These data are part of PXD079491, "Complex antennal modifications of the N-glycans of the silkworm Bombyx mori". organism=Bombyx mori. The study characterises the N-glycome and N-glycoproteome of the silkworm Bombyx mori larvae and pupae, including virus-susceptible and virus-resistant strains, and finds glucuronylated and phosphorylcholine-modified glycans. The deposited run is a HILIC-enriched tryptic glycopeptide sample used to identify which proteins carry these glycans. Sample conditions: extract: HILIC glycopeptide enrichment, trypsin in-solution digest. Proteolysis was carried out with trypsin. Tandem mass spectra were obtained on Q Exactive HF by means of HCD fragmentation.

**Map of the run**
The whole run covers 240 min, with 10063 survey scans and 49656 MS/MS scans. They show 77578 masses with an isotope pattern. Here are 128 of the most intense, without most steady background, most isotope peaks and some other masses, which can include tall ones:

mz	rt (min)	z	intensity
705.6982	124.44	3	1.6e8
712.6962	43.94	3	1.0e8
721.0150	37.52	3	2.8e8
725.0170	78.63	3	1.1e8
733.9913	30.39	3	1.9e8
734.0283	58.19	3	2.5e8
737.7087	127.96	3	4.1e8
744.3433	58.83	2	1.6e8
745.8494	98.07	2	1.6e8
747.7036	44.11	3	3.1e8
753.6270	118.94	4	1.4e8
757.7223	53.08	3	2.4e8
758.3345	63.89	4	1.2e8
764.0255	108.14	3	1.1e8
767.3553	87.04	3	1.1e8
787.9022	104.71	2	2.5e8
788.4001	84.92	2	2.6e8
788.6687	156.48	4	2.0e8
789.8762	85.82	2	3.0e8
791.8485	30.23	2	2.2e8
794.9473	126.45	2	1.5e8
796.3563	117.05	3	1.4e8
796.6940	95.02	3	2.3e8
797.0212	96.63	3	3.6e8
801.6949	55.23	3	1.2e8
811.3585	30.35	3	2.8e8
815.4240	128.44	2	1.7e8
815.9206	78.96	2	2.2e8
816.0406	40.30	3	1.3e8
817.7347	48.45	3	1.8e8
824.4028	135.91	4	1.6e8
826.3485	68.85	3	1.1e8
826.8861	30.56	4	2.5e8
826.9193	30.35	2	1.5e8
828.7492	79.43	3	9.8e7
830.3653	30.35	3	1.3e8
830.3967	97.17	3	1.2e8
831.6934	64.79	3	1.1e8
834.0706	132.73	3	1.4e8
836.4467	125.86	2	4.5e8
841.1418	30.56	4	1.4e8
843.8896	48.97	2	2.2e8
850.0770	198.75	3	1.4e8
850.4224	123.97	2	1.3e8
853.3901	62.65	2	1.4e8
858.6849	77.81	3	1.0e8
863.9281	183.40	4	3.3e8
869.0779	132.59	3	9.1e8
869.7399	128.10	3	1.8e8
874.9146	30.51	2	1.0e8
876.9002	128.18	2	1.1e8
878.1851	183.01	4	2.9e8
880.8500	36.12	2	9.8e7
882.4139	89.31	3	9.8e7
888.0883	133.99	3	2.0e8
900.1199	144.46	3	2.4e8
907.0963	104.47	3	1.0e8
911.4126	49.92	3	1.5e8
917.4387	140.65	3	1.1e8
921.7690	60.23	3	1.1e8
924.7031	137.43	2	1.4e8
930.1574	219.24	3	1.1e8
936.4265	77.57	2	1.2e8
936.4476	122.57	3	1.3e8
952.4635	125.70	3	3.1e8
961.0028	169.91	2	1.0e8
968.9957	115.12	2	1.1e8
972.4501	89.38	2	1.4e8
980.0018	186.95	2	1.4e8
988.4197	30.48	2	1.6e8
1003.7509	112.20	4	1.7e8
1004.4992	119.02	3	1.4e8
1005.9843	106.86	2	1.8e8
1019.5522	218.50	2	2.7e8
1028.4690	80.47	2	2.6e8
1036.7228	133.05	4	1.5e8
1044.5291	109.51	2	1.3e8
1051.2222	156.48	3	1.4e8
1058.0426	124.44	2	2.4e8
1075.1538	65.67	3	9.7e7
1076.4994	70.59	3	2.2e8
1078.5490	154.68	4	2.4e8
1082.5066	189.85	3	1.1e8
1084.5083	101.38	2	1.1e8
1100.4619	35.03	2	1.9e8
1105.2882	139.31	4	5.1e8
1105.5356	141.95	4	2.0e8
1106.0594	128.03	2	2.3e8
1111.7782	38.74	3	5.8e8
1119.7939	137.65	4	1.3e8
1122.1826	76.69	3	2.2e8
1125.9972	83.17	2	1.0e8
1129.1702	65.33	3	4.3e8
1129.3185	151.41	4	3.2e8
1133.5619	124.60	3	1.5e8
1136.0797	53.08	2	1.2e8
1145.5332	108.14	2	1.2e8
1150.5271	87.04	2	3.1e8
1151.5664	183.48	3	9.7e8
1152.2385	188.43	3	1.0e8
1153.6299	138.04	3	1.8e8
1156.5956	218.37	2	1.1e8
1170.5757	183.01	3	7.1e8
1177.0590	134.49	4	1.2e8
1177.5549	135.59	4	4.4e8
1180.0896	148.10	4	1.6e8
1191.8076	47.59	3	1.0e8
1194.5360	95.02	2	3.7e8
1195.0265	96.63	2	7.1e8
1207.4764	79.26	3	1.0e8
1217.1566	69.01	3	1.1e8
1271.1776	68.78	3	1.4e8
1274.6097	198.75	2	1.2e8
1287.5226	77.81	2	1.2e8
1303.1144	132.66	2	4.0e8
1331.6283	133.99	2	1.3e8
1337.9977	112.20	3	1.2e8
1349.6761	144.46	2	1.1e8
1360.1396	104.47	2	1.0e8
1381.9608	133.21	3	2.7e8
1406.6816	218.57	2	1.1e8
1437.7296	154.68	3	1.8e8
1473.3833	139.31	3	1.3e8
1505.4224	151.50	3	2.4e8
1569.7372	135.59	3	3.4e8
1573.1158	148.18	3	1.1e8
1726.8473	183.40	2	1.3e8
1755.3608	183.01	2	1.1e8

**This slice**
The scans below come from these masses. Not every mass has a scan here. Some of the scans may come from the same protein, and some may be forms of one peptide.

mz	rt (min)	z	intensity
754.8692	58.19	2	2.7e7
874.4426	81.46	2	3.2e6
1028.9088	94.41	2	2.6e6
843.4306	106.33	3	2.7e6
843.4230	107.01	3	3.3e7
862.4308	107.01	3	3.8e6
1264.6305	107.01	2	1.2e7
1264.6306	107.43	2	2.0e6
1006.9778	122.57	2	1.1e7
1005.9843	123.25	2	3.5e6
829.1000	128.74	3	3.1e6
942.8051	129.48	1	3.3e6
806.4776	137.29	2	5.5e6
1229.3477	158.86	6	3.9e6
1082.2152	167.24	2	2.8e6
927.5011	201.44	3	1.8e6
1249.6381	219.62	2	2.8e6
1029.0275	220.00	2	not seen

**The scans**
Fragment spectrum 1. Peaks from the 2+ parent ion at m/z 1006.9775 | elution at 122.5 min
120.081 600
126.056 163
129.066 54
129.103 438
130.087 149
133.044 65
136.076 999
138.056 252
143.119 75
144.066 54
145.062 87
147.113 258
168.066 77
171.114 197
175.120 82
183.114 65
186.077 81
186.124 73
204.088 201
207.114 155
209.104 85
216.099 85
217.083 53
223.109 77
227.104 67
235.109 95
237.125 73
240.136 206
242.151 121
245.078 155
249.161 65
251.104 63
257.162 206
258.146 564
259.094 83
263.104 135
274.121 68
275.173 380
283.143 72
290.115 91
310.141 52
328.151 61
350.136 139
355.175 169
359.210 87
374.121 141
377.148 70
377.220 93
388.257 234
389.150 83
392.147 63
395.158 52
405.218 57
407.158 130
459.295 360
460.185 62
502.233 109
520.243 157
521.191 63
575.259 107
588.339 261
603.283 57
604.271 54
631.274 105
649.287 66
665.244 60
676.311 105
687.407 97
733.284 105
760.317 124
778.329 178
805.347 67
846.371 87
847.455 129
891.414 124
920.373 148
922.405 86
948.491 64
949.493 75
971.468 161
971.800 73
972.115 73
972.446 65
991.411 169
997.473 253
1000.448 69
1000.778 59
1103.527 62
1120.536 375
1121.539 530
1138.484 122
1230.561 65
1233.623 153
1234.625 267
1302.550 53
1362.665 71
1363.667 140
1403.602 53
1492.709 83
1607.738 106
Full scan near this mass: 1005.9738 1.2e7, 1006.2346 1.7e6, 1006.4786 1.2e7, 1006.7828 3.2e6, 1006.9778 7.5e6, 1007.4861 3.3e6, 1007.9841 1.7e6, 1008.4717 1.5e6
Best candidate: LGSFDEEIDGTC(cam)VEAIQK isolated at M+2 [confident]
Assignments:
* 120.08 = imm F
* 129.10 = y1-H2O
* 130.09 = y1-NH3
* 133.04 = imm C(cam)
* 143.12 = a2
* 147.11 = y1
* 171.11 = b2
* 240.14 = b3-H2O
* 257.16 = y2-H2O
* 258.15 = b3
* 275.17 = y2
* 350.14 = SFD internal
* 374.12 = DEE internal
* 377.22 = a4
* 388.26 = y3
* 389.15 = C(cam)VE internal
* 392.15 = FDE internal
* 405.22 = b4
* 407.16 = GSFD internal
* 459.30 = y4
* 460.19 = C(cam)VEA internal
* 502.23 = b5-H2O
* 520.24 = b5
* 521.19 = FDEE internal
* 588.34 = y5
* 631.27 = b6-H2O
* 649.29 = b6
* 687.41 = y6
* 760.32 = b7-H2O
* 778.33 = b7
* 891.41 = b8
* 948.49 = y8
* 949.49 = y8+i
* 1120.54 = y10
* 1121.54 = y10+i
* 1233.62 = y11
* 1234.63 = y11+i
* 1362.67 = y12
* 1363.67 = y12+i

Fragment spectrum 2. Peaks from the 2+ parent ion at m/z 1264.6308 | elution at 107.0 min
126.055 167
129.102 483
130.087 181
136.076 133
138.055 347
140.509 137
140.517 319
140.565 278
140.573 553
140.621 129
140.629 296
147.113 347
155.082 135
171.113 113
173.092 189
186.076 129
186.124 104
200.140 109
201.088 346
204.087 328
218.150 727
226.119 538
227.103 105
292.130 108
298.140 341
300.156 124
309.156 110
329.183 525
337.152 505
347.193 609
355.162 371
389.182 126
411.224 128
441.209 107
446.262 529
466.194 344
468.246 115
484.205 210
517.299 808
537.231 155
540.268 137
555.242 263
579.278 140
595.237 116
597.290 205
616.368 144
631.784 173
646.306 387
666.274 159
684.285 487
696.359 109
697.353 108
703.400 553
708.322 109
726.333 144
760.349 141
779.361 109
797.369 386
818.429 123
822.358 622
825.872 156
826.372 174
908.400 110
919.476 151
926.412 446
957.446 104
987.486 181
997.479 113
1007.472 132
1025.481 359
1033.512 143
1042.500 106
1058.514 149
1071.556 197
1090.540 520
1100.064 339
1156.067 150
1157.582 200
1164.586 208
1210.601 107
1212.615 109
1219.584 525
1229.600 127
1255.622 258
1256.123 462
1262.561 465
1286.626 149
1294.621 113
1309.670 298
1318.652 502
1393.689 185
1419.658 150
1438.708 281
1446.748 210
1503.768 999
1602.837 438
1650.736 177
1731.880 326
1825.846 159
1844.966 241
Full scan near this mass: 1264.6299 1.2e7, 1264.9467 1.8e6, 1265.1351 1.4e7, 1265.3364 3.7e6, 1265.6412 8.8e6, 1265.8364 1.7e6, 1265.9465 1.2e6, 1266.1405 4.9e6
Best candidate: AEEGPAELEVGKVEGNTDSVAVEAK [confident]
Assignments:
* 129.10 = y1-H2O
* 130.09 = y1-NH3
* 147.11 = y1
* 155.08 = GP internal
* 171.11 = VA internal
* 173.09 = a2
* 186.12 = GK internal
* 200.14 = y2-H2O
* 201.09 = b2
* 218.15 = y2
* 226.12 = GPA internal
* 298.14 = PAE internal
* 300.16 = AVE internal
* 329.18 = y3-H2O
* 347.19 = y3
* 355.16 = EGPA internal
* 411.22 = PAEL internal
* 446.26 = y4
* 466.19 = b5-H2O
* 484.21 = b5
* 517.30 = y5
* 537.23 = b6-H2O
* 540.27 = PAELE internal
* 555.24 = b6
* 597.29 = b12-NH3(2+)
* 616.37 = y6
* 666.27 = b7-H2O
* 684.29 = b7
* 703.40 = y7
* 779.36 = b8-H2O
* 797.37 = b8
* 818.43 = y8
* 908.40 = b9-H2O
* 919.48 = y9
* 926.41 = b9
* 997.48 = b20-H2O(2+)
* 1007.47 = b10-H2O
* 1025.48 = b10
* 1033.51 = y10
* 1071.56 = y21(2+)
* 1090.54 = y11
* 1100.06 = y22(2+)
* 1164.59 = y23(2+)
* 1210.60 = b12
* 1219.58 = y12
* 1255.62 = precursor-H2O(2+)
* 1256.12 = precursor-NH3(2+)
* 1309.67 = b13
* 1318.65 = y13
* 1438.71 = b14
* 1446.75 = y14
* 1503.77 = y15
* 1602.84 = y16
* 1731.88 = y17
* 1825.85 = b18
* 1844.97 = y18

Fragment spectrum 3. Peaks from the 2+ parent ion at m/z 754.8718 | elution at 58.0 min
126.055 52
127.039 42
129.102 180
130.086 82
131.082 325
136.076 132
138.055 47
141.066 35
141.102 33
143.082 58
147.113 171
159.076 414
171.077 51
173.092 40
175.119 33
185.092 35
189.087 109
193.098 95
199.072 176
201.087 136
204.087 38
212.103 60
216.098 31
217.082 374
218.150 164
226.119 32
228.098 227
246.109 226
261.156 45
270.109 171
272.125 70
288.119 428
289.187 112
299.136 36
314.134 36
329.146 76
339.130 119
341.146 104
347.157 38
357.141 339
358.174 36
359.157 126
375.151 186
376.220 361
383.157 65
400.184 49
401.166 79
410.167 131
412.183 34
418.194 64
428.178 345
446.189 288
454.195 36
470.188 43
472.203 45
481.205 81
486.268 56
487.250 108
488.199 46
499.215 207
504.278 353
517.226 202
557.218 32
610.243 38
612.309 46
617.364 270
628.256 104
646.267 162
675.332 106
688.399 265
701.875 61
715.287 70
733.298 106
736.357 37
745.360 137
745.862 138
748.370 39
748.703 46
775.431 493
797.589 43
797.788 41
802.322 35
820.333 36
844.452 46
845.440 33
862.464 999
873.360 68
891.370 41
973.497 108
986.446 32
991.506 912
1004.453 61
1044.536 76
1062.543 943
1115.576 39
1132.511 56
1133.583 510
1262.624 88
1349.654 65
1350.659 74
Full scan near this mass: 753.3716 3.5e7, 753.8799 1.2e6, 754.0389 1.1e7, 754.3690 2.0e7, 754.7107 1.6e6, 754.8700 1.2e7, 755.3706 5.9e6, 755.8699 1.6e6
Best candidate: SASEAAESSAIQSAAK isolated at M+1 [confident]
Assignments:
* 129.10 = y1-H2O
* 130.09 = y1-NH3
* 131.08 = a2
* 141.07 = b2-H2O
* 143.08 = AA internal
* 147.11 = y1
* 159.08 = b2
* 173.09 = EA-CO internal
* 189.09 = SE-CO internal
* 199.07 = SE-H2O internal
* 201.09 = EA internal
* 216.10 = QS internal
* 217.08 = SE internal
* 218.15 = y2
* 228.10 = b3-H2O
* 246.11 = b3
* 270.11 = ASE-H2O internal
* 272.13 = EAA internal
* 288.12 = ASE internal
* 289.19 = y3
* 347.16 = a4
* 357.14 = b4-H2O
* 358.17 = QSAA internal
* 359.16 = ASEA internal
* 375.15 = b4
* 376.22 = y4
* 401.17 = EAAE internal
* 418.19 = a5
* 428.18 = b5-H2O
* 446.19 = b5
* 486.27 = y5-H2O
* 487.25 = y5-NH3
* 499.22 = b6-H2O
* 504.28 = y5
* 517.23 = b6
* 617.36 = y6
* 628.26 = b7-H2O
* 646.27 = b7
* 675.33 = y14(2+)
* 688.40 = y7
* 715.29 = b8-H2O
* 733.30 = b8
* 745.36 = precursor-H2O(2+)
* 745.86 = precursor-H2O(2+)+i
* 775.43 = y8
* 802.32 = b9-H2O
* 820.33 = b9
* 844.45 = y9-H2O
* 845.44 = y9-NH3
* 862.46 = y9
* 873.36 = b10-H2O
* 891.37 = b10
* 973.50 = y10-H2O
* 986.45 = b11-H2O
* 991.51 = y10
* 1004.45 = b11
* 1044.54 = y11-H2O
* 1062.54 = y11
* 1115.58 = y12-H2O
* 1132.51 = b12
* 1133.58 = y12
* 1262.62 = y13
* 1349.65 = y14
* 1350.66 = y14+i

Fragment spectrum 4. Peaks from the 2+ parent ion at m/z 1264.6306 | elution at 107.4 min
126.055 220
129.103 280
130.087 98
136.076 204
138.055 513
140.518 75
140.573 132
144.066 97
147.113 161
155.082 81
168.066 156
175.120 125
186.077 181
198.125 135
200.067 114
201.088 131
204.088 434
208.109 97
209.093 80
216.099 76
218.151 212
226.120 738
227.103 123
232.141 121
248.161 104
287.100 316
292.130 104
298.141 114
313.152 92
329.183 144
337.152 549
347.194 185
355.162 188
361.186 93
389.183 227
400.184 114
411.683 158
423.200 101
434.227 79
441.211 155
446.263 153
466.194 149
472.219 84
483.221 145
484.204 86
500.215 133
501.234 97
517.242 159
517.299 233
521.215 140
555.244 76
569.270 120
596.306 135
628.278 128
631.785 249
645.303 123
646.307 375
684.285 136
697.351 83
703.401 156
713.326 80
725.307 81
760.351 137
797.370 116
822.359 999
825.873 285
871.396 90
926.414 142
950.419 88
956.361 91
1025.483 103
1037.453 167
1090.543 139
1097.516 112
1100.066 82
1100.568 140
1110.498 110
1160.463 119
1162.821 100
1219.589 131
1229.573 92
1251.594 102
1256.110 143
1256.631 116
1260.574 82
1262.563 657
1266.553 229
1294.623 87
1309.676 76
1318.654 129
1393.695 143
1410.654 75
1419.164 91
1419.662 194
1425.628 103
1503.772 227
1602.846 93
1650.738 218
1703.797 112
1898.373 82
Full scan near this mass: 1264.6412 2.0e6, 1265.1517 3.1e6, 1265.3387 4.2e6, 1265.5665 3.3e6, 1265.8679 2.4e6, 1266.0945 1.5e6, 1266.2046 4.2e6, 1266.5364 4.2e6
Same precursor as scan 2 and at about the same time. Recurring here: that scan's y5, y7, y11, y12, y13, y15, y16 and y22(2+).
Best candidate: AEEGPAELEVGKVEGNTDSVAVEAK [confident]
Assignments:
* 129.10 = y1-H2O
* 130.09 = y1-NH3
* 147.11 = y1
* 201.09 = b2
* 218.15 = y2
* 329.18 = y3-H2O
* 347.19 = y3
* 446.26 = y4
* 466.19 = b5-H2O
* 484.20 = b5
* 517.30 = y5
* 555.24 = b6
* 684.29 = b7
* 703.40 = y7
* 797.37 = b8
* 926.41 = b9
* 1025.48 = b10
* 1090.54 = y11
* 1100.07 = y22(2+)
* 1100.57 = y22(2+)+i
* 1219.59 = y12
* 1256.11 = precursor-NH3(2+)
* 1309.68 = b13
* 1318.65 = y13
* 1503.77 = y15
* 1602.85 = y16

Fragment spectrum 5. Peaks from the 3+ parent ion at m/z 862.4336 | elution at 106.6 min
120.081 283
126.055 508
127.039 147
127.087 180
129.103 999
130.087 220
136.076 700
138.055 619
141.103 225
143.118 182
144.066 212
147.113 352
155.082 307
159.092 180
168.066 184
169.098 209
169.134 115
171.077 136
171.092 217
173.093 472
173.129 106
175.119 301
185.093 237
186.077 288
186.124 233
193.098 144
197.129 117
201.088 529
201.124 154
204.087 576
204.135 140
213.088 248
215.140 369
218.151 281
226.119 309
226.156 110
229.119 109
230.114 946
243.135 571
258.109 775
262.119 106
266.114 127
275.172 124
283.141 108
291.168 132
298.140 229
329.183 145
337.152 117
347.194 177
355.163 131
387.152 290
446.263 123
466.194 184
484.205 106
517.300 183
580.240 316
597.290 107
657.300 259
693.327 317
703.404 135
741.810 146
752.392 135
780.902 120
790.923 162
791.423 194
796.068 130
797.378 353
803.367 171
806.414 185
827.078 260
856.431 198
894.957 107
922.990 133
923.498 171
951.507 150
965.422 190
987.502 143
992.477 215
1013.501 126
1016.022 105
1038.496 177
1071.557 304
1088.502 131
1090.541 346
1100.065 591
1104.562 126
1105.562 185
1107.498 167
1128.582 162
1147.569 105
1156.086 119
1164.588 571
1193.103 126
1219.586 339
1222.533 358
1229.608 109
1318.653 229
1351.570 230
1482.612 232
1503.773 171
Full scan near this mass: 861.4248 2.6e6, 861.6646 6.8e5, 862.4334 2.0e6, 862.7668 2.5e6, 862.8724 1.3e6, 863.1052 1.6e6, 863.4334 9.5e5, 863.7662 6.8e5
Best candidate: no confident match

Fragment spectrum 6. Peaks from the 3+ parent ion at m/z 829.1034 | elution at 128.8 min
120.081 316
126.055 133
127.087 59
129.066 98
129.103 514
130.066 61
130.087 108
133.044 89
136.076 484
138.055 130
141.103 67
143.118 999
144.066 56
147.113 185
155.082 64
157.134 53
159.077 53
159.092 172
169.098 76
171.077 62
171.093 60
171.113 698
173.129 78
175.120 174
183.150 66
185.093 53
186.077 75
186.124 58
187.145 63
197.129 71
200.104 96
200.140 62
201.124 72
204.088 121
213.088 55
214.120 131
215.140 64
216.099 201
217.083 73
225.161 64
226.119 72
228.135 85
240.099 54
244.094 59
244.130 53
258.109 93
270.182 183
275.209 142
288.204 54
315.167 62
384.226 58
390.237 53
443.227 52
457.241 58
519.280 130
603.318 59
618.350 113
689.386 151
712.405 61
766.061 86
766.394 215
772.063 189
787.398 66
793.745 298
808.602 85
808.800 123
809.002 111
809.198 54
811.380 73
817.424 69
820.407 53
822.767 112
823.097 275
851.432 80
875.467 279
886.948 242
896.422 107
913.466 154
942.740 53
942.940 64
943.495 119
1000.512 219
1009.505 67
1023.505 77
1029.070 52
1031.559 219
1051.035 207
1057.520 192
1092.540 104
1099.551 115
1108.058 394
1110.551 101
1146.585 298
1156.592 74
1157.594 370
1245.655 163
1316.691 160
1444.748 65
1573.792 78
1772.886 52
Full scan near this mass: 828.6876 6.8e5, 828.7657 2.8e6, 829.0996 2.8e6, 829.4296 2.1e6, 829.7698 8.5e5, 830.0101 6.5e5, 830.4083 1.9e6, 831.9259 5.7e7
Best candidate: AVVNTNLAQEQAVDGVWAVEDKK isolated at M+1 [confident]
Assignments:
* 129.10 = y1-H2O
* 130.09 = y1-NH3
* 143.12 = a2
* 147.11 = y1
* 159.09 = imm W
* 171.11 = b2
* 186.12 = VN-CO internal
* 200.10 = AQ internal
* 200.14 = NL-CO internal
* 214.12 = VN internal
* 216.10 = NT internal
* 228.14 = NL internal
* 240.10 = QE-H2O internal
* 244.13 = DK internal
* 258.11 = QE internal
* 270.18 = b3
* 275.21 = y2
* 315.17 = VNT internal
* 384.23 = b4
* 390.24 = y3
* 443.23 = NTNL internal
* 519.28 = y4
* 618.35 = y5
* 689.39 = y6
* 712.41 = b7
* 772.06 = y21(3+)
* 787.40 = y14(2+)
* 822.77 = precursor-H2O(3+)
* 823.10 = precursor-NH3(3+)
* 851.43 = y15(2+)
* 875.47 = y7
* 886.95 = y16(2+)
* 943.50 = y17(2+)
* 1000.51 = y18(2+)
* 1031.56 = y9
* 1051.04 = y19(2+)
* 1099.55 = y20-NH3(2+)
* 1108.06 = y20(2+)
* 1146.59 = y10
* 1157.59 = y21(2+)
* 1245.66 = y11
* 1316.69 = y12
* 1444.75 = y13
* 1573.79 = y14
* 1772.89 = y16

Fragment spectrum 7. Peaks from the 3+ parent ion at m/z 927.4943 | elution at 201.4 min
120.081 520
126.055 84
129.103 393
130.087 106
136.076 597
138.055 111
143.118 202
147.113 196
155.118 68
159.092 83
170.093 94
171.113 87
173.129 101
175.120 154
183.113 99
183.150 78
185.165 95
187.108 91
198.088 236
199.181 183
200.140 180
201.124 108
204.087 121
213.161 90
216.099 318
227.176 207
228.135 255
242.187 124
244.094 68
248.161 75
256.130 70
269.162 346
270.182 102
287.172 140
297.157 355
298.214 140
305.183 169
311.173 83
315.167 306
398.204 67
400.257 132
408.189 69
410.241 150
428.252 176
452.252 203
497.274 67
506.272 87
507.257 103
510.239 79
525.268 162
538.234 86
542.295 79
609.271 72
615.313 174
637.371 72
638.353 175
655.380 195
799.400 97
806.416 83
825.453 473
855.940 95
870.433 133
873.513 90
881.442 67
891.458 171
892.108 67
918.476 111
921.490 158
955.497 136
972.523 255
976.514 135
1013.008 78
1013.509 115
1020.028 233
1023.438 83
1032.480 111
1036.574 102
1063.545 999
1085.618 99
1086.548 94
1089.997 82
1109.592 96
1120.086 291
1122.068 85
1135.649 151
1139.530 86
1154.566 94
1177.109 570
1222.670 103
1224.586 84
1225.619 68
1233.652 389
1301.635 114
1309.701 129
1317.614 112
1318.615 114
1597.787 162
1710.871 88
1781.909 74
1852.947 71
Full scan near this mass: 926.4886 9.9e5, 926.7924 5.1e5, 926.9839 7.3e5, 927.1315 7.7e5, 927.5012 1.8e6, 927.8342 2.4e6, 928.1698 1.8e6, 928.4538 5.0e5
Best candidate: GGTVLNISSVAALC(cam)QSHLFPIYFGTK [confident]
Assignments:
* 120.08 = imm F
* 129.10 = y1-H2O
* 130.09 = y1-NH3
* 136.08 = imm Y
* 143.12 = VA-CO internal
* 147.11 = y1
* 171.11 = VA internal
* 173.13 = TV-CO internal
* 183.11 = TV-H2O internal
* 185.17 = VL-CO internal
* 187.11 = SV internal
* 198.09 = b3-H2O
* 200.14 = LN-CO internal
* 201.12 = TV internal
* 213.16 = VL internal
* 216.10 = b3
* 228.14 = LN internal
* 248.16 = y2
* 287.17 = y3-H2O
* 297.16 = b4-H2O
* 305.18 = y3
* 315.17 = b4
* 400.26 = a5
* 410.24 = b5-H2O
* 428.25 = b5
* 452.25 = y4
* 525.27 = b6-NH3
* 542.30 = b6
* 615.31 = y5
* 637.37 = b7-H2O
* 638.35 = b7-NH3
* 655.38 = b7
* 799.40 = y13(2+)
* 825.45 = y7
* 855.94 = y14(2+)
* 891.46 = y15(2+)
* 921.49 = precursor-H2O(3+)
* 955.50 = y8-NH3
* 972.52 = y8
* 976.51 = y17(2+)
* 1020.03 = y18(2+)
* 1063.55 = y19(2+)
* 1120.09 = y20(2+)
* 1177.11 = y21(2+)
* 1222.67 = y10
* 1233.65 = y22(2+)
* 1309.70 = y11
* 1597.79 = y13
* 1710.87 = y14
* 1781.91 = y15
* 1852.95 = y16

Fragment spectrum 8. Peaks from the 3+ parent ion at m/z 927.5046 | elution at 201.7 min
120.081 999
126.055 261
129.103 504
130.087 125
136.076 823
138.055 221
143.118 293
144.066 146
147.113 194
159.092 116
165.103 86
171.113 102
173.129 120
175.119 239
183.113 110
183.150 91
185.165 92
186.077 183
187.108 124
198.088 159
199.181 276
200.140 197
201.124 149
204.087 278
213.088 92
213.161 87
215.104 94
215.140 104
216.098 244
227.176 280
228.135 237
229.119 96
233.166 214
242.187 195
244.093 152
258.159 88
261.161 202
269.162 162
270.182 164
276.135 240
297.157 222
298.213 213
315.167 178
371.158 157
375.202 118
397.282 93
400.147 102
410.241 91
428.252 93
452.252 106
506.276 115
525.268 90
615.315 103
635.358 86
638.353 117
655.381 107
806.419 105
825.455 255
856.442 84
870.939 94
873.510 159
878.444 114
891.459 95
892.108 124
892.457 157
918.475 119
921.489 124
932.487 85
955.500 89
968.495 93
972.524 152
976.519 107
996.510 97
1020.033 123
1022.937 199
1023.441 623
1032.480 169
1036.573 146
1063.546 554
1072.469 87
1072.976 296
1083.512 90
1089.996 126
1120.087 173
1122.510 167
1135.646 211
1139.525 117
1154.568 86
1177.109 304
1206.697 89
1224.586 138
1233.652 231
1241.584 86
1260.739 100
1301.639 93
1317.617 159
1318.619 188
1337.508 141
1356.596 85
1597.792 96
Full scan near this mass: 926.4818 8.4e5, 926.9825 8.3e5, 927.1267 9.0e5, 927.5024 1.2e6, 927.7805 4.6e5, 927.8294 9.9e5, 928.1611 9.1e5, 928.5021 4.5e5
Same precursor as scan 7 and at about the same time. The peaks in common include scan 7's y13, y15(2+), y17(2+), y18(2+), y19(2+), y20(2+), y21(2+) and y22(2+).
Best candidate: GGTVLNISSVAALC(cam)QSHLFPIYFGTK [confident]
Assignments:
* 120.08 = imm F
* 129.10 = y1-H2O
* 130.09 = y1-NH3
* 136.08 = imm Y
* 147.11 = y1
* 198.09 = b3-H2O
* 216.10 = b3
* 297.16 = b4-H2O
* 315.17 = b4
* 410.24 = b5-H2O
* 428.25 = b5
* 452.25 = y4
* 525.27 = b6-NH3
* 615.32 = y5
* 638.35 = b7-NH3
* 655.38 = b7
* 825.46 = y7
* 891.46 = y15(2+)
* 921.49 = precursor-H2O(3+)
* 955.50 = y8-NH3
* 972.52 = y8
* 976.52 = y17(2+)
* 1020.03 = y18(2+)
* 1063.55 = y19(2+)
* 1120.09 = y20(2+)
* 1177.11 = y21(2+)
* 1233.65 = y22(2+)
* 1597.79 = y13

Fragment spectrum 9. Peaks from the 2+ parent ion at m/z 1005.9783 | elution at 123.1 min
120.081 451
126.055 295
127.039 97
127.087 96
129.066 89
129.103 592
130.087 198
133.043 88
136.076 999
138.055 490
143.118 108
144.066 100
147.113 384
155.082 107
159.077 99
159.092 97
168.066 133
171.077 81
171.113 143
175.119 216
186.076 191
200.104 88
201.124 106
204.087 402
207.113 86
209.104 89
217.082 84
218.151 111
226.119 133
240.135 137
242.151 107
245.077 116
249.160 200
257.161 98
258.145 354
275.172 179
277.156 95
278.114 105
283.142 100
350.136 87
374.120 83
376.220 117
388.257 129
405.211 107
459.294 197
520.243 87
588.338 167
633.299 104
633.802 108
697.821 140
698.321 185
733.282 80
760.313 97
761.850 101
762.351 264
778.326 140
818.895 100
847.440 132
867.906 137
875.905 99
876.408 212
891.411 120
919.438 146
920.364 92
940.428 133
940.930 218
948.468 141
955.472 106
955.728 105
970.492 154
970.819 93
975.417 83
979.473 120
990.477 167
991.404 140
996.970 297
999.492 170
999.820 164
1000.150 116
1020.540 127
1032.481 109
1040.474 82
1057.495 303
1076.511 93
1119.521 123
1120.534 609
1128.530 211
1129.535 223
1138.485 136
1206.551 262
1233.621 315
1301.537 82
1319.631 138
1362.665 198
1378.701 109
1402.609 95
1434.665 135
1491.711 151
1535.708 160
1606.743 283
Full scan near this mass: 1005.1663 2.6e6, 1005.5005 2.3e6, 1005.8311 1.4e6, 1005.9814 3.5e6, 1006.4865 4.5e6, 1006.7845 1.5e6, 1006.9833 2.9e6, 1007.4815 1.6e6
Best candidate: LGSFDEEIDGTC(cam)VEAIQK [confident]
Assignments:
* 120.08 = imm F
* 129.10 = y1-H2O
* 130.09 = y1-NH3
* 133.04 = imm C(cam)
* 143.12 = a2
* 147.11 = y1
* 171.11 = b2
* 240.14 = b3-H2O
* 257.16 = y2-H2O
* 258.15 = b3
* 275.17 = y2
* 350.14 = SFD internal
* 374.12 = DEE internal
* 388.26 = y3
* 405.21 = b4
* 459.29 = y4
* 520.24 = b5
* 588.34 = y5
* 760.31 = b7-H2O
* 778.33 = b7
* 847.44 = y7
* 891.41 = b8
* 940.43 = y17-H2O(2+)
* 940.93 = y17-H2O(2+)+i
* 996.97 = precursor-H2O(2+)
* 1120.53 = y10
* 1233.62 = y11
* 1362.67 = y12
* 1491.71 = y13
* 1606.74 = y14
Probable co-eluting peptide: YIQATDLSEASQEAVEEK [z=2] - b2 277.16, y8 919.44, y9 990.48, y10 1119.52, y11 1206.55, y12 1319.63, y13 1434.67, y14 1535.71

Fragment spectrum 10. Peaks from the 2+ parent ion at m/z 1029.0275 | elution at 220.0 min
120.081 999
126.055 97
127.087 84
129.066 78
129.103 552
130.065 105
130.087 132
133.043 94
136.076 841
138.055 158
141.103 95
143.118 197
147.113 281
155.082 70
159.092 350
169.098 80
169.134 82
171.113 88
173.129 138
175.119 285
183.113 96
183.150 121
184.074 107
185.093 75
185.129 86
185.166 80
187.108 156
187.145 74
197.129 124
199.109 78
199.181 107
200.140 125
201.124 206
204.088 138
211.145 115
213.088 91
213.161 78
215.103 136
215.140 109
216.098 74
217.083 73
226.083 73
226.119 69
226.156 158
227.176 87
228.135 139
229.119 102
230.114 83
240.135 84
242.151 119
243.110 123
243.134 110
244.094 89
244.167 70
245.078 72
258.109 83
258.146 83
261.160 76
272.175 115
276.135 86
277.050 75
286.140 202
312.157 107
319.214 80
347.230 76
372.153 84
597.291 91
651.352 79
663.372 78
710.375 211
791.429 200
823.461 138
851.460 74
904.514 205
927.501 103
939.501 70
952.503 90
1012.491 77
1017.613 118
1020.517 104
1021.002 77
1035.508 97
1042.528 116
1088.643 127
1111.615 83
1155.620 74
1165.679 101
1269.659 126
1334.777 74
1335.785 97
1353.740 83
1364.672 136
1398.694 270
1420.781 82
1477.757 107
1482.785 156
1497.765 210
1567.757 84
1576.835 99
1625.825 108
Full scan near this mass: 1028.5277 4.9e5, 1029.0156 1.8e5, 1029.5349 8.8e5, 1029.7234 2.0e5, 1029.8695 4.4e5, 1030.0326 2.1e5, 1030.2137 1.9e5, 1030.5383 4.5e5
Best candidate: C(cam)DVTVEELFLELFDTVK [likely]
Assignments:
* 120.08 = imm F
* 129.10 = y1-H2O
* 130.09 = y1-NH3
* 133.04 = a1
* 147.11 = y1
* 347.23 = y3
* 791.43 = y13(2+)
* 851.46 = y7
* 1020.52 = precursor-NH3(2+)
* 1111.62 = y9
* 1353.74 = y11
* 1482.79 = y12

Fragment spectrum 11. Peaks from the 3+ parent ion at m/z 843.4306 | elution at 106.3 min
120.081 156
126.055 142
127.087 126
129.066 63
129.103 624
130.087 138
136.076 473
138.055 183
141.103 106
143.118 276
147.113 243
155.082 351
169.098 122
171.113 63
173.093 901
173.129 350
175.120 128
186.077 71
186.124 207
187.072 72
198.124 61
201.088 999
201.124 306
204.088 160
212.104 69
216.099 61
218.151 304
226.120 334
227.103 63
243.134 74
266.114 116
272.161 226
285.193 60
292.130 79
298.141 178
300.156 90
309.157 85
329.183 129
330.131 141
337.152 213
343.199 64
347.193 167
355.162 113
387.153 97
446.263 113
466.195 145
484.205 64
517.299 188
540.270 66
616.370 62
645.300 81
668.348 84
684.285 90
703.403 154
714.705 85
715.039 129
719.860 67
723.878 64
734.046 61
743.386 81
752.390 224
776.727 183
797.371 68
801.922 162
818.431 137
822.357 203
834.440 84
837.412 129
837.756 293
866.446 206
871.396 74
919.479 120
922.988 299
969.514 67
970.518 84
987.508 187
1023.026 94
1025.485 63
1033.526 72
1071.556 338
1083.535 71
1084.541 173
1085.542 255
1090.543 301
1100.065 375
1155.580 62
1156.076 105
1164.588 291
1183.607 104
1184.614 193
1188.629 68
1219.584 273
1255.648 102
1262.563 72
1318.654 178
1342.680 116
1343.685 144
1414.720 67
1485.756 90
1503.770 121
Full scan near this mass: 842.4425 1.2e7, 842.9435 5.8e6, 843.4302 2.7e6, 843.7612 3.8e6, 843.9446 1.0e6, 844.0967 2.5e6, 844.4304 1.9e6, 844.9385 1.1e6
Same neutral mass as scan 2, at another charge. Recurring here: scan 2's y10, y11, y12, y13, y15, y21(2+), y22(2+) and y23(2+).
Best candidate: AEEGPAELEVGKVEGNTDSVAVEAK [confident]
Assignments:
* 127.09 = GP-CO internal
* 129.10 = y1-H2O
* 130.09 = y1-NH3
* 141.10 = PA-CO internal
* 143.12 = VA-CO internal
* 147.11 = y1
* 155.08 = GP internal
* 169.10 = PA internal
* 171.11 = VA internal
* 173.09 = a2
* 186.12 = GK internal
* 187.07 = EG internal
* 201.09 = b2
* 201.12 = y2-NH3
* 216.10 = NT internal
* 218.15 = y2
* 226.12 = GPA internal
* 243.13 = EL internal
* 285.19 = VGK internal
* 298.14 = PAE internal
* 300.16 = AVE internal
* 329.18 = y3-H2O
* 330.13 = b3
* 343.20 = y7-H2O(2+)
* 347.19 = y3
* 355.16 = EGPA internal
* 387.15 = b4
* 446.26 = y4
* 466.20 = b5-H2O
* 484.21 = b5
* 517.30 = y5
* 540.27 = PAELE internal
* 616.37 = y6
* 684.29 = b7
* 703.40 = y7
* 719.86 = b14(2+)
* 723.88 = y14(2+)
* 743.39 = y15-H2O(2+)
* 752.39 = y15(2+)
* 776.73 = y23(3+)
* 797.37 = b8
* 801.92 = y16(2+)
* 818.43 = y8
* 837.41 = precursor-H2O(3+)
* 866.45 = y17(2+)
* 919.48 = y9
* 922.99 = y18(2+)
* 987.51 = y19(2+)
* 1023.03 = y20(2+)
* 1025.49 = b10
* 1033.53 = y10
* 1071.56 = y21(2+)
* 1090.54 = y11
* 1100.07 = y22(2+)
* 1155.58 = y23-H2O(2+)
* 1156.08 = y23-NH3(2+)
* 1164.59 = y23(2+)
* 1219.58 = y12
* 1318.65 = y13
* 1485.76 = y15-H2O
* 1503.77 = y15

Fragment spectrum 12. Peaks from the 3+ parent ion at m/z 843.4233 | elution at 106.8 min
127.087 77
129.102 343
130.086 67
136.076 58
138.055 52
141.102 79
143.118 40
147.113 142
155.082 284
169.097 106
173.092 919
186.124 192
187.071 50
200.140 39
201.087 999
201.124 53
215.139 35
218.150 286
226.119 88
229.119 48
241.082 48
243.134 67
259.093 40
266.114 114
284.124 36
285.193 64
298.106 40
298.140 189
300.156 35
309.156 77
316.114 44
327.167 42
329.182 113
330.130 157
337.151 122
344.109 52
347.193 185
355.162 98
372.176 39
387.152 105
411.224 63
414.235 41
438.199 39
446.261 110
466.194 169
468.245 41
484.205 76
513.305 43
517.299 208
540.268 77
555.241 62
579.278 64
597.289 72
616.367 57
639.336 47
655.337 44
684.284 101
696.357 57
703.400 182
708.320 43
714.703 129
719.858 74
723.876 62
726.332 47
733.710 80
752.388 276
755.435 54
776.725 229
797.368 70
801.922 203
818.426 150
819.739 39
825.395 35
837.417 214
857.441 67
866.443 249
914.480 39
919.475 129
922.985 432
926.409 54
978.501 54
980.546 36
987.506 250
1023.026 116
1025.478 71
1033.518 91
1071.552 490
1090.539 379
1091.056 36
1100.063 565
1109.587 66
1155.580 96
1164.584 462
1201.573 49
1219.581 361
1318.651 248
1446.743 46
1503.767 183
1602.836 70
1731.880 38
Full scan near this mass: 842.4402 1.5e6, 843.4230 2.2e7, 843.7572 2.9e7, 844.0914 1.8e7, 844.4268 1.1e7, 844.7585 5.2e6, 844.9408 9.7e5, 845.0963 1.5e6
Same neutral mass as scan 2, at another charge and at about the same time. Shared peaks include scan 2's y13, y14, y15, y16, y17, y21(2+), y22(2+) and y23(2+).
Best candidate: AEEGPAELEVGKVEGNTDSVAVEAK [confident]
Assignments:
* 127.09 = GP-CO internal
* 129.10 = y1-H2O
* 130.09 = y1-NH3
* 141.10 = PA-CO internal
* 147.11 = y1
* 155.08 = GP internal
* 169.10 = PA internal
* 173.09 = a2
* 186.12 = GK internal
* 187.07 = EG internal
* 200.14 = y2-H2O
* 201.09 = b2
* 201.12 = y2-NH3
* 215.14 = EL-CO internal
* 218.15 = y2
* 226.12 = GPA internal
* 229.12 = EV internal
* 241.08 = EE-H2O internal
* 243.13 = EL internal
* 259.09 = EE internal
* 266.11 = EGP-H2O internal
* 284.12 = EGP internal
* 285.19 = VGK internal
* 298.11 = EEG-H2O internal
* 298.14 = PAE internal
* 300.16 = AVE internal
* 316.11 = EEG internal
* 329.18 = y3-H2O
* 330.13 = b3
* 347.19 = y3
* 355.16 = EGPA internal
* 372.18 = ELE internal
* 387.15 = b4
* 411.22 = PAEL internal
* 414.24 = EVGK internal
* 446.26 = y4
* 466.19 = b5-H2O
* 484.21 = b5
* 517.30 = y5
* 540.27 = PAELE internal
* 555.24 = b6
* 597.29 = b12-NH3(2+)
* 616.37 = y6
* 639.34 = PAELEV internal
* 655.34 = b13(2+)
* 684.28 = b7
* 703.40 = y7
* 719.86 = b14(2+)
* 723.88 = y14(2+)
* 733.71 = y22(3+)
* 752.39 = y15(2+)
* 776.73 = y23(3+)
* 797.37 = b8
* 801.92 = y16(2+)
* 818.43 = y8
* 819.74 = y24(3+)
* 837.42 = precursor-H2O(3+)
* 857.44 = y17-H2O(2+)
* 866.44 = y17(2+)
* 914.48 = y18-NH3(2+)
* 919.48 = y9
* 922.99 = y18(2+)
* 926.41 = b9
* 978.50 = y19-H2O(2+)
* 987.51 = y19(2+)
* 1023.03 = y20(2+)
* 1025.48 = b10
* 1033.52 = y10
* 1071.55 = y21(2+)
* 1090.54 = y11
* 1091.06 = y22-H2O(2+)
* 1100.06 = y22(2+)
* 1155.58 = y23-H2O(2+)
* 1164.58 = y23(2+)
* 1201.57 = y12-H2O
* 1219.58 = y12
* 1318.65 = y13
* 1446.74 = y14
* 1503.77 = y15
* 1602.84 = y16
* 1731.88 = y17

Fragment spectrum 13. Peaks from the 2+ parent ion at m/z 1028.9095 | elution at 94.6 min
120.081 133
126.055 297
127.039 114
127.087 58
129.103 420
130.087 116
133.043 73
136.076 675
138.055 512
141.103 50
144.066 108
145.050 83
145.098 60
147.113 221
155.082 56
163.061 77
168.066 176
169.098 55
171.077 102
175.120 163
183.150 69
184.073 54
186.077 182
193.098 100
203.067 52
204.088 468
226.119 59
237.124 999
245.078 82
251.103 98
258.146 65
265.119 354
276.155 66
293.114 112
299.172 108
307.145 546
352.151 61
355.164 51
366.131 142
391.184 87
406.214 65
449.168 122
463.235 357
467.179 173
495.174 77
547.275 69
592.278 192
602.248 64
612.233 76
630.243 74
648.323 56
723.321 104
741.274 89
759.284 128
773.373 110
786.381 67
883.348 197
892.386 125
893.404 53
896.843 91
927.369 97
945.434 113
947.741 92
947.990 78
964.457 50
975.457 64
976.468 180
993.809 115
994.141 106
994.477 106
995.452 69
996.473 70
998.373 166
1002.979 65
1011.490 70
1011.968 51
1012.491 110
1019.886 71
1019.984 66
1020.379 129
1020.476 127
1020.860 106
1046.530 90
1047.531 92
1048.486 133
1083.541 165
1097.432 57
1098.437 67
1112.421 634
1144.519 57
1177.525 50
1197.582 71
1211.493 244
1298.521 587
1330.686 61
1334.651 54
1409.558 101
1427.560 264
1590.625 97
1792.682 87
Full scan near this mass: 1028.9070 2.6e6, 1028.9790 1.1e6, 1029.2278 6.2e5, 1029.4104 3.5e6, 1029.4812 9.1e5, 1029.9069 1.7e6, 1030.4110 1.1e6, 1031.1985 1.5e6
Best candidate: TYSDYESVNDC(cam)MEGVC(cam)K [confident]
Assignments:
* 129.10 = y1-H2O
* 130.09 = y1-NH3
* 133.04 = imm C(cam)
* 136.08 = imm Y
* 147.11 = y1
* 203.07 = SD internal
* 237.12 = a2
* 251.10 = YS internal
* 265.12 = b2
* 293.11 = YE internal
* 307.15 = y2
* 352.15 = b3
* 366.13 = YSD internal
* 406.21 = y3
* 449.17 = b4-H2O
* 463.24 = y4
* 467.18 = b4
* 495.17 = SDYE internal
* 592.28 = y5
* 602.25 = a5
* 612.23 = b5-H2O
* 630.24 = b5
* 723.32 = y6
* 741.27 = b6-H2O
* 759.28 = b6
* 883.35 = y7
* 896.84 = y15(2+)
* 927.37 = b8-H2O
* 998.37 = y8
* 1112.42 = y9
* 1211.49 = y10
* 1298.52 = y11
* 1409.56 = y12-H2O
* 1427.56 = y12
* 1590.63 = y13
* 1792.68 = y15

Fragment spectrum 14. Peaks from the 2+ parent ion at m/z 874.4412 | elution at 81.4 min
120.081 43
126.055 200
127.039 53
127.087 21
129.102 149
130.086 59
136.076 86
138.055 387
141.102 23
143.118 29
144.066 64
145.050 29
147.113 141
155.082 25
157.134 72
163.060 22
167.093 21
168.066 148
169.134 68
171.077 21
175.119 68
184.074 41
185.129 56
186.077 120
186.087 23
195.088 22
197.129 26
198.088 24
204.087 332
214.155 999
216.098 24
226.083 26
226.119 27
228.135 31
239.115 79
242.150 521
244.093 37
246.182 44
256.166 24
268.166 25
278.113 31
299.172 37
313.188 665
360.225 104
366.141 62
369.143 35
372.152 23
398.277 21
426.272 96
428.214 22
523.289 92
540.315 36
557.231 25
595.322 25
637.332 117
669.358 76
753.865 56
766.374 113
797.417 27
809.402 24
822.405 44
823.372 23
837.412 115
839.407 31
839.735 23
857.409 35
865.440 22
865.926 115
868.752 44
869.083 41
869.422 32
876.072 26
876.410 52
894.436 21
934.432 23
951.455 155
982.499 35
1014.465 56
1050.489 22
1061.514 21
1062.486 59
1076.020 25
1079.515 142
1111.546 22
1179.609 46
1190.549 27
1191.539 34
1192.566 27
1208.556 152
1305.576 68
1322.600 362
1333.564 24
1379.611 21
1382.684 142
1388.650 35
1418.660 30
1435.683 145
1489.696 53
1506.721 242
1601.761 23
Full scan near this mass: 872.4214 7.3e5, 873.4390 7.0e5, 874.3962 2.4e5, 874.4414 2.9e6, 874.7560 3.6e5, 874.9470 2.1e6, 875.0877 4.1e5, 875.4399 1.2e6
Best candidate: (cam)-AIAINEQNAENYNVK [possible]
Assignments:
* 129.10 = y1-H2O
* 130.09 = y1-NH3
* 136.08 = imm Y
* 147.11 = y1
* 157.13 = IA-CO internal
* 185.13 = IA internal
* 186.09 = NA internal
* 214.16 = a2
* 216.10 = NE-CO internal
* 226.08 = NE-H2O internal
* 228.14 = IN internal
* 242.15 = b2
* 244.09 = NE internal
* 246.18 = y2
* 278.11 = NY internal
* 299.17 = AIN internal
* 313.19 = b3
* 360.23 = y3
* 372.15 = NEQ internal
* 398.28 = a4
* 426.27 = b4
* 428.21 = AINE internal
* 523.29 = y4
* 540.32 = b5
* 637.33 = y5
* 669.36 = b6
* 753.87 = y13(2+)
* 766.37 = y6
* 797.42 = b7
* 837.41 = y7
* 865.93 = precursor-NH3(2+)
* 894.44 = b8-NH3
* 934.43 = y8-NH3
* 951.46 = y8
* 982.50 = b9
* 1062.49 = y9-NH3
* 1079.52 = y9
* 1111.55 = b10
* 1190.55 = y10-H2O
* 1191.54 = y10-NH3
* 1208.56 = y10
* 1305.58 = y11-NH3
* 1322.60 = y11
* 1388.65 = b12
* 1418.66 = y12-NH3
* 1435.68 = y12
* 1489.70 = y13-NH3
* 1506.72 = y13
* 1601.76 = b14

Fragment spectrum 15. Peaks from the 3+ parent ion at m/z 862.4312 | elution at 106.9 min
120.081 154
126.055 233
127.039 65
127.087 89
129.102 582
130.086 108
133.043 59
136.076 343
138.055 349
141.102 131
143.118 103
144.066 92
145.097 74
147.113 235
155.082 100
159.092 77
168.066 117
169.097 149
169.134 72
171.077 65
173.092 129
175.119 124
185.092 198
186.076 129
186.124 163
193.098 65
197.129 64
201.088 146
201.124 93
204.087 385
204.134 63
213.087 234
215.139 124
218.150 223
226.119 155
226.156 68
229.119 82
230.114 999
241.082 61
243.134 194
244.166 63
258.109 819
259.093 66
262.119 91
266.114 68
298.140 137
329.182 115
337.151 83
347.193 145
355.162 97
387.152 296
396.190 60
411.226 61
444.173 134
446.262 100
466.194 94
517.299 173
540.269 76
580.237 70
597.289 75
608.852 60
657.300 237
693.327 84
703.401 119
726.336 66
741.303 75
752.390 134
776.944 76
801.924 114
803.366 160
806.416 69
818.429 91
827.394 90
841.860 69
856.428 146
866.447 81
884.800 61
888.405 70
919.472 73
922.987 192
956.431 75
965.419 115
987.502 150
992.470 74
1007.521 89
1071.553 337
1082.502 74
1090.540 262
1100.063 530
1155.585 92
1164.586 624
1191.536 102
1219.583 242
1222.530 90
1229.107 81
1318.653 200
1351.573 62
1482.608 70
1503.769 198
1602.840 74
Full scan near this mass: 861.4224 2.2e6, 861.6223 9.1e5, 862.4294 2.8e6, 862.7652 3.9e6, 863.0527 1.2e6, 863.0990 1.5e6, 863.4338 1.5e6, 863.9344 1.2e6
Compared with scan 11, the neutral mass is about 57.00 Da heavier. The peaks in common include that scan's y15(2+), y16(2+), y17(2+), y18(2+), y19(2+), y21(2+), y22(2+) and y23(2+). Moved by the same mass: scan 11's b7 to 741.30, b10 to 1082.50.
Best candidate: (cam)-AEEGPAELEVGKVEGNTDSVAVEAK [likely]; alternatively AE(cam)EGPAELEVGKVEGNTDSVAVEAK [unlikely]
Positional isomers that this scan does not fully resolve.
Assignments (first sequence):
* 127.09 = GP-CO internal
* 129.10 = y1-H2O
* 130.09 = y1-NH3
* 141.10 = PA-CO internal
* 147.11 = y1
* 155.08 = GP internal
* 169.10 = PA internal
* 173.09 = AE-CO internal
* 186.12 = GK internal
* 201.09 = AE internal
* 201.12 = y2-NH3
* 215.14 = EL-CO internal
* 218.15 = y2
* 226.12 = GPA internal
* 229.12 = EV internal
* 230.11 = a2
* 241.08 = EE-H2O internal
* 243.13 = EL internal
* 258.11 = b2
* 259.09 = EE internal
* 298.14 = PAE internal
* 329.18 = y3-H2O
* 347.19 = y3
* 355.16 = EGPA internal
* 387.15 = b3
* 411.23 = PAEL internal
* 444.17 = b4
* 446.26 = y4
* 517.30 = y5
* 540.27 = PAELE internal
* 703.40 = y7
* 741.30 = b7
* 752.39 = y15(2+)
* 801.92 = y16(2+)
* 818.43 = y8
* 856.43 = precursor-H2O(3+)
* 866.45 = y17(2+)
* 919.47 = y9
* 922.99 = y18(2+)
* 965.42 = b9-H2O
* 987.50 = y19(2+)
* 1071.55 = y21(2+)
* 1082.50 = b10
* 1090.54 = y11
* 1100.06 = y22(2+)
* 1155.59 = y23-H2O(2+)
* 1164.59 = y23(2+)
* 1219.58 = y12
* 1229.11 = y24(2+)
* 1318.65 = y13
* 1503.77 = y15
* 1602.84 = y16

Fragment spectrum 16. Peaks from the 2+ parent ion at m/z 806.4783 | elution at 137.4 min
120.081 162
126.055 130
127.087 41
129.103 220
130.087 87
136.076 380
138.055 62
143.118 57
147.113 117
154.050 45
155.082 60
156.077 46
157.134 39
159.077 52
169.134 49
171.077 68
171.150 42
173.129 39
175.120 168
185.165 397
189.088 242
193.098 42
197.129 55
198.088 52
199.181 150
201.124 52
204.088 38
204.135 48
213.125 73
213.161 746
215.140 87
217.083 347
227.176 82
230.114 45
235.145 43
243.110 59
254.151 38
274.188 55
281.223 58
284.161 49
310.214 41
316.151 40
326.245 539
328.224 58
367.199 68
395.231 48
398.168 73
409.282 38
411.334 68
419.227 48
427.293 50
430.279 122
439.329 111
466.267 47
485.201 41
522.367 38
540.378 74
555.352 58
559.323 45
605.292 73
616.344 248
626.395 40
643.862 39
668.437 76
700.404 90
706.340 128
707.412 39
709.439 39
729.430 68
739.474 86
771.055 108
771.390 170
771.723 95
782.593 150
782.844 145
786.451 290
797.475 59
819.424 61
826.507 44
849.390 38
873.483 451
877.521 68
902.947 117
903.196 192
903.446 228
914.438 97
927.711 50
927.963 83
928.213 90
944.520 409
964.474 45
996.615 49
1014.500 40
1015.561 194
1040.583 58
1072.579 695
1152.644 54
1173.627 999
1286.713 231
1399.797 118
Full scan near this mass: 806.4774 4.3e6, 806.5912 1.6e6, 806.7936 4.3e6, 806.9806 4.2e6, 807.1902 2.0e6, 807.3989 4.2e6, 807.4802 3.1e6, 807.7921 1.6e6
Best candidate: IVLITGAASGIGEGVVR [confident]
Assignments:
* 159.08 = TG internal
* 175.12 = y1
* 185.17 = a2
* 197.13 = IT-H2O internal
* 199.18 = LI-CO internal
* 213.16 = b2
* 215.14 = IT internal
* 227.18 = LI internal
* 230.11 = TGA internal
* 274.19 = y2
* 310.21 = LIT-H2O internal
* 326.25 = b3
* 328.22 = LIT internal
* 411.33 = a4
* 427.29 = VLIT internal
* 430.28 = y4
* 439.33 = b4
* 522.37 = b5-H2O
* 540.38 = b5
* 559.32 = y5
* 616.34 = y6
* 643.86 = y14(2+)
* 668.44 = b7
* 700.40 = y15(2+)
* 729.43 = y7
* 739.47 = b8
* 786.45 = y8
* 797.48 = precursor-H2O(2+)
* 826.51 = b9
* 873.48 = y9
* 944.52 = y10
* 996.62 = b11
* 1015.56 = y11
* 1072.58 = y12
* 1173.63 = y13
* 1286.71 = y14
* 1399.80 = y15

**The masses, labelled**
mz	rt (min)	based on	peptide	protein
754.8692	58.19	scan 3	SASEAAESSAIQSAAK isolated at M+1	BmorCPH3
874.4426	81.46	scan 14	(cam)-AIAINEQNAENYNVK (uncertain)	BmorCPH3, if the peptide is right
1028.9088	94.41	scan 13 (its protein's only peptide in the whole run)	TYSDYESVNDC(cam)MEGVC(cam)K	Enhancer of rudimentary homolog (A0A8R1WJT1) (rests on one peptide)
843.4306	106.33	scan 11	AEEGPAELEVGKVEGNTDSVAVEAK	BmorCPH3
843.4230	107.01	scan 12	AEEGPAELEVGKVEGNTDSVAVEAK	BmorCPH3
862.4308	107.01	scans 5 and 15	(cam)-AEEGPAELEVGKVEGNTDSVAVEAK (uncertain)	BmorCPH3, if the peptide is right
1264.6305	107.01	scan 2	AEEGPAELEVGKVEGNTDSVAVEAK	BmorCPH3
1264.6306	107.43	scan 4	AEEGPAELEVGKVEGNTDSVAVEAK	BmorCPH3
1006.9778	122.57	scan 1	LGSFDEEIDGTC(cam)VEAIQK isolated at M+2	15-hydroxyprostaglandin dehydrogenase [NAD(+)] (A0A8R2C8Y9)
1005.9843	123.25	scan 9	LGSFDEEIDGTC(cam)VEAIQK	15-hydroxyprostaglandin dehydrogenase [NAD(+)] (A0A8R2C8Y9)
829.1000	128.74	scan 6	AVVNTNLAQEQAVDGVWAVEDKK isolated at M+1	BmorCPH3
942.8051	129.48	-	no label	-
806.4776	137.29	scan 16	IVLITGAASGIGEGVVR	15-hydroxyprostaglandin dehydrogenase [NAD(+)] (A0A8R2C8Y9)
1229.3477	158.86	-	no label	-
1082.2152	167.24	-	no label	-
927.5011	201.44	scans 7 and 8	GGTVLNISSVAALC(cam)QSHLFPIYFGTK	15-hydroxyprostaglandin dehydrogenase [NAD(+)] (A0A8R2C8Y9)
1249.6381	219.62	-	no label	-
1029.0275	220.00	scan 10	C(cam)DVTVEELFLELFDTVK (uncertain)	15-hydroxyprostaglandin dehydrogenase [NAD(+)] (A0A8R2C8Y9), if the peptide is right

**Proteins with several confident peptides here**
- Scans 1, 7, 8, 9 and 16: 3 peptides of 15-hydroxyprostaglandin dehydrogenase [NAD(+)] (A0A8R2C8Y9). These scans cover residues 17-33, 143-168 and 209-226 of its 281 residues. Scan 10 may belong here too.
- Scans 2, 3, 4, 6, 11 and 12: 3 peptides of Putative cuticle protein (BmorCPH3, C0H6F9). These scans cover residues 82-104 and 181-221 of its 280 residues. Scans 14 and 15 may belong here too.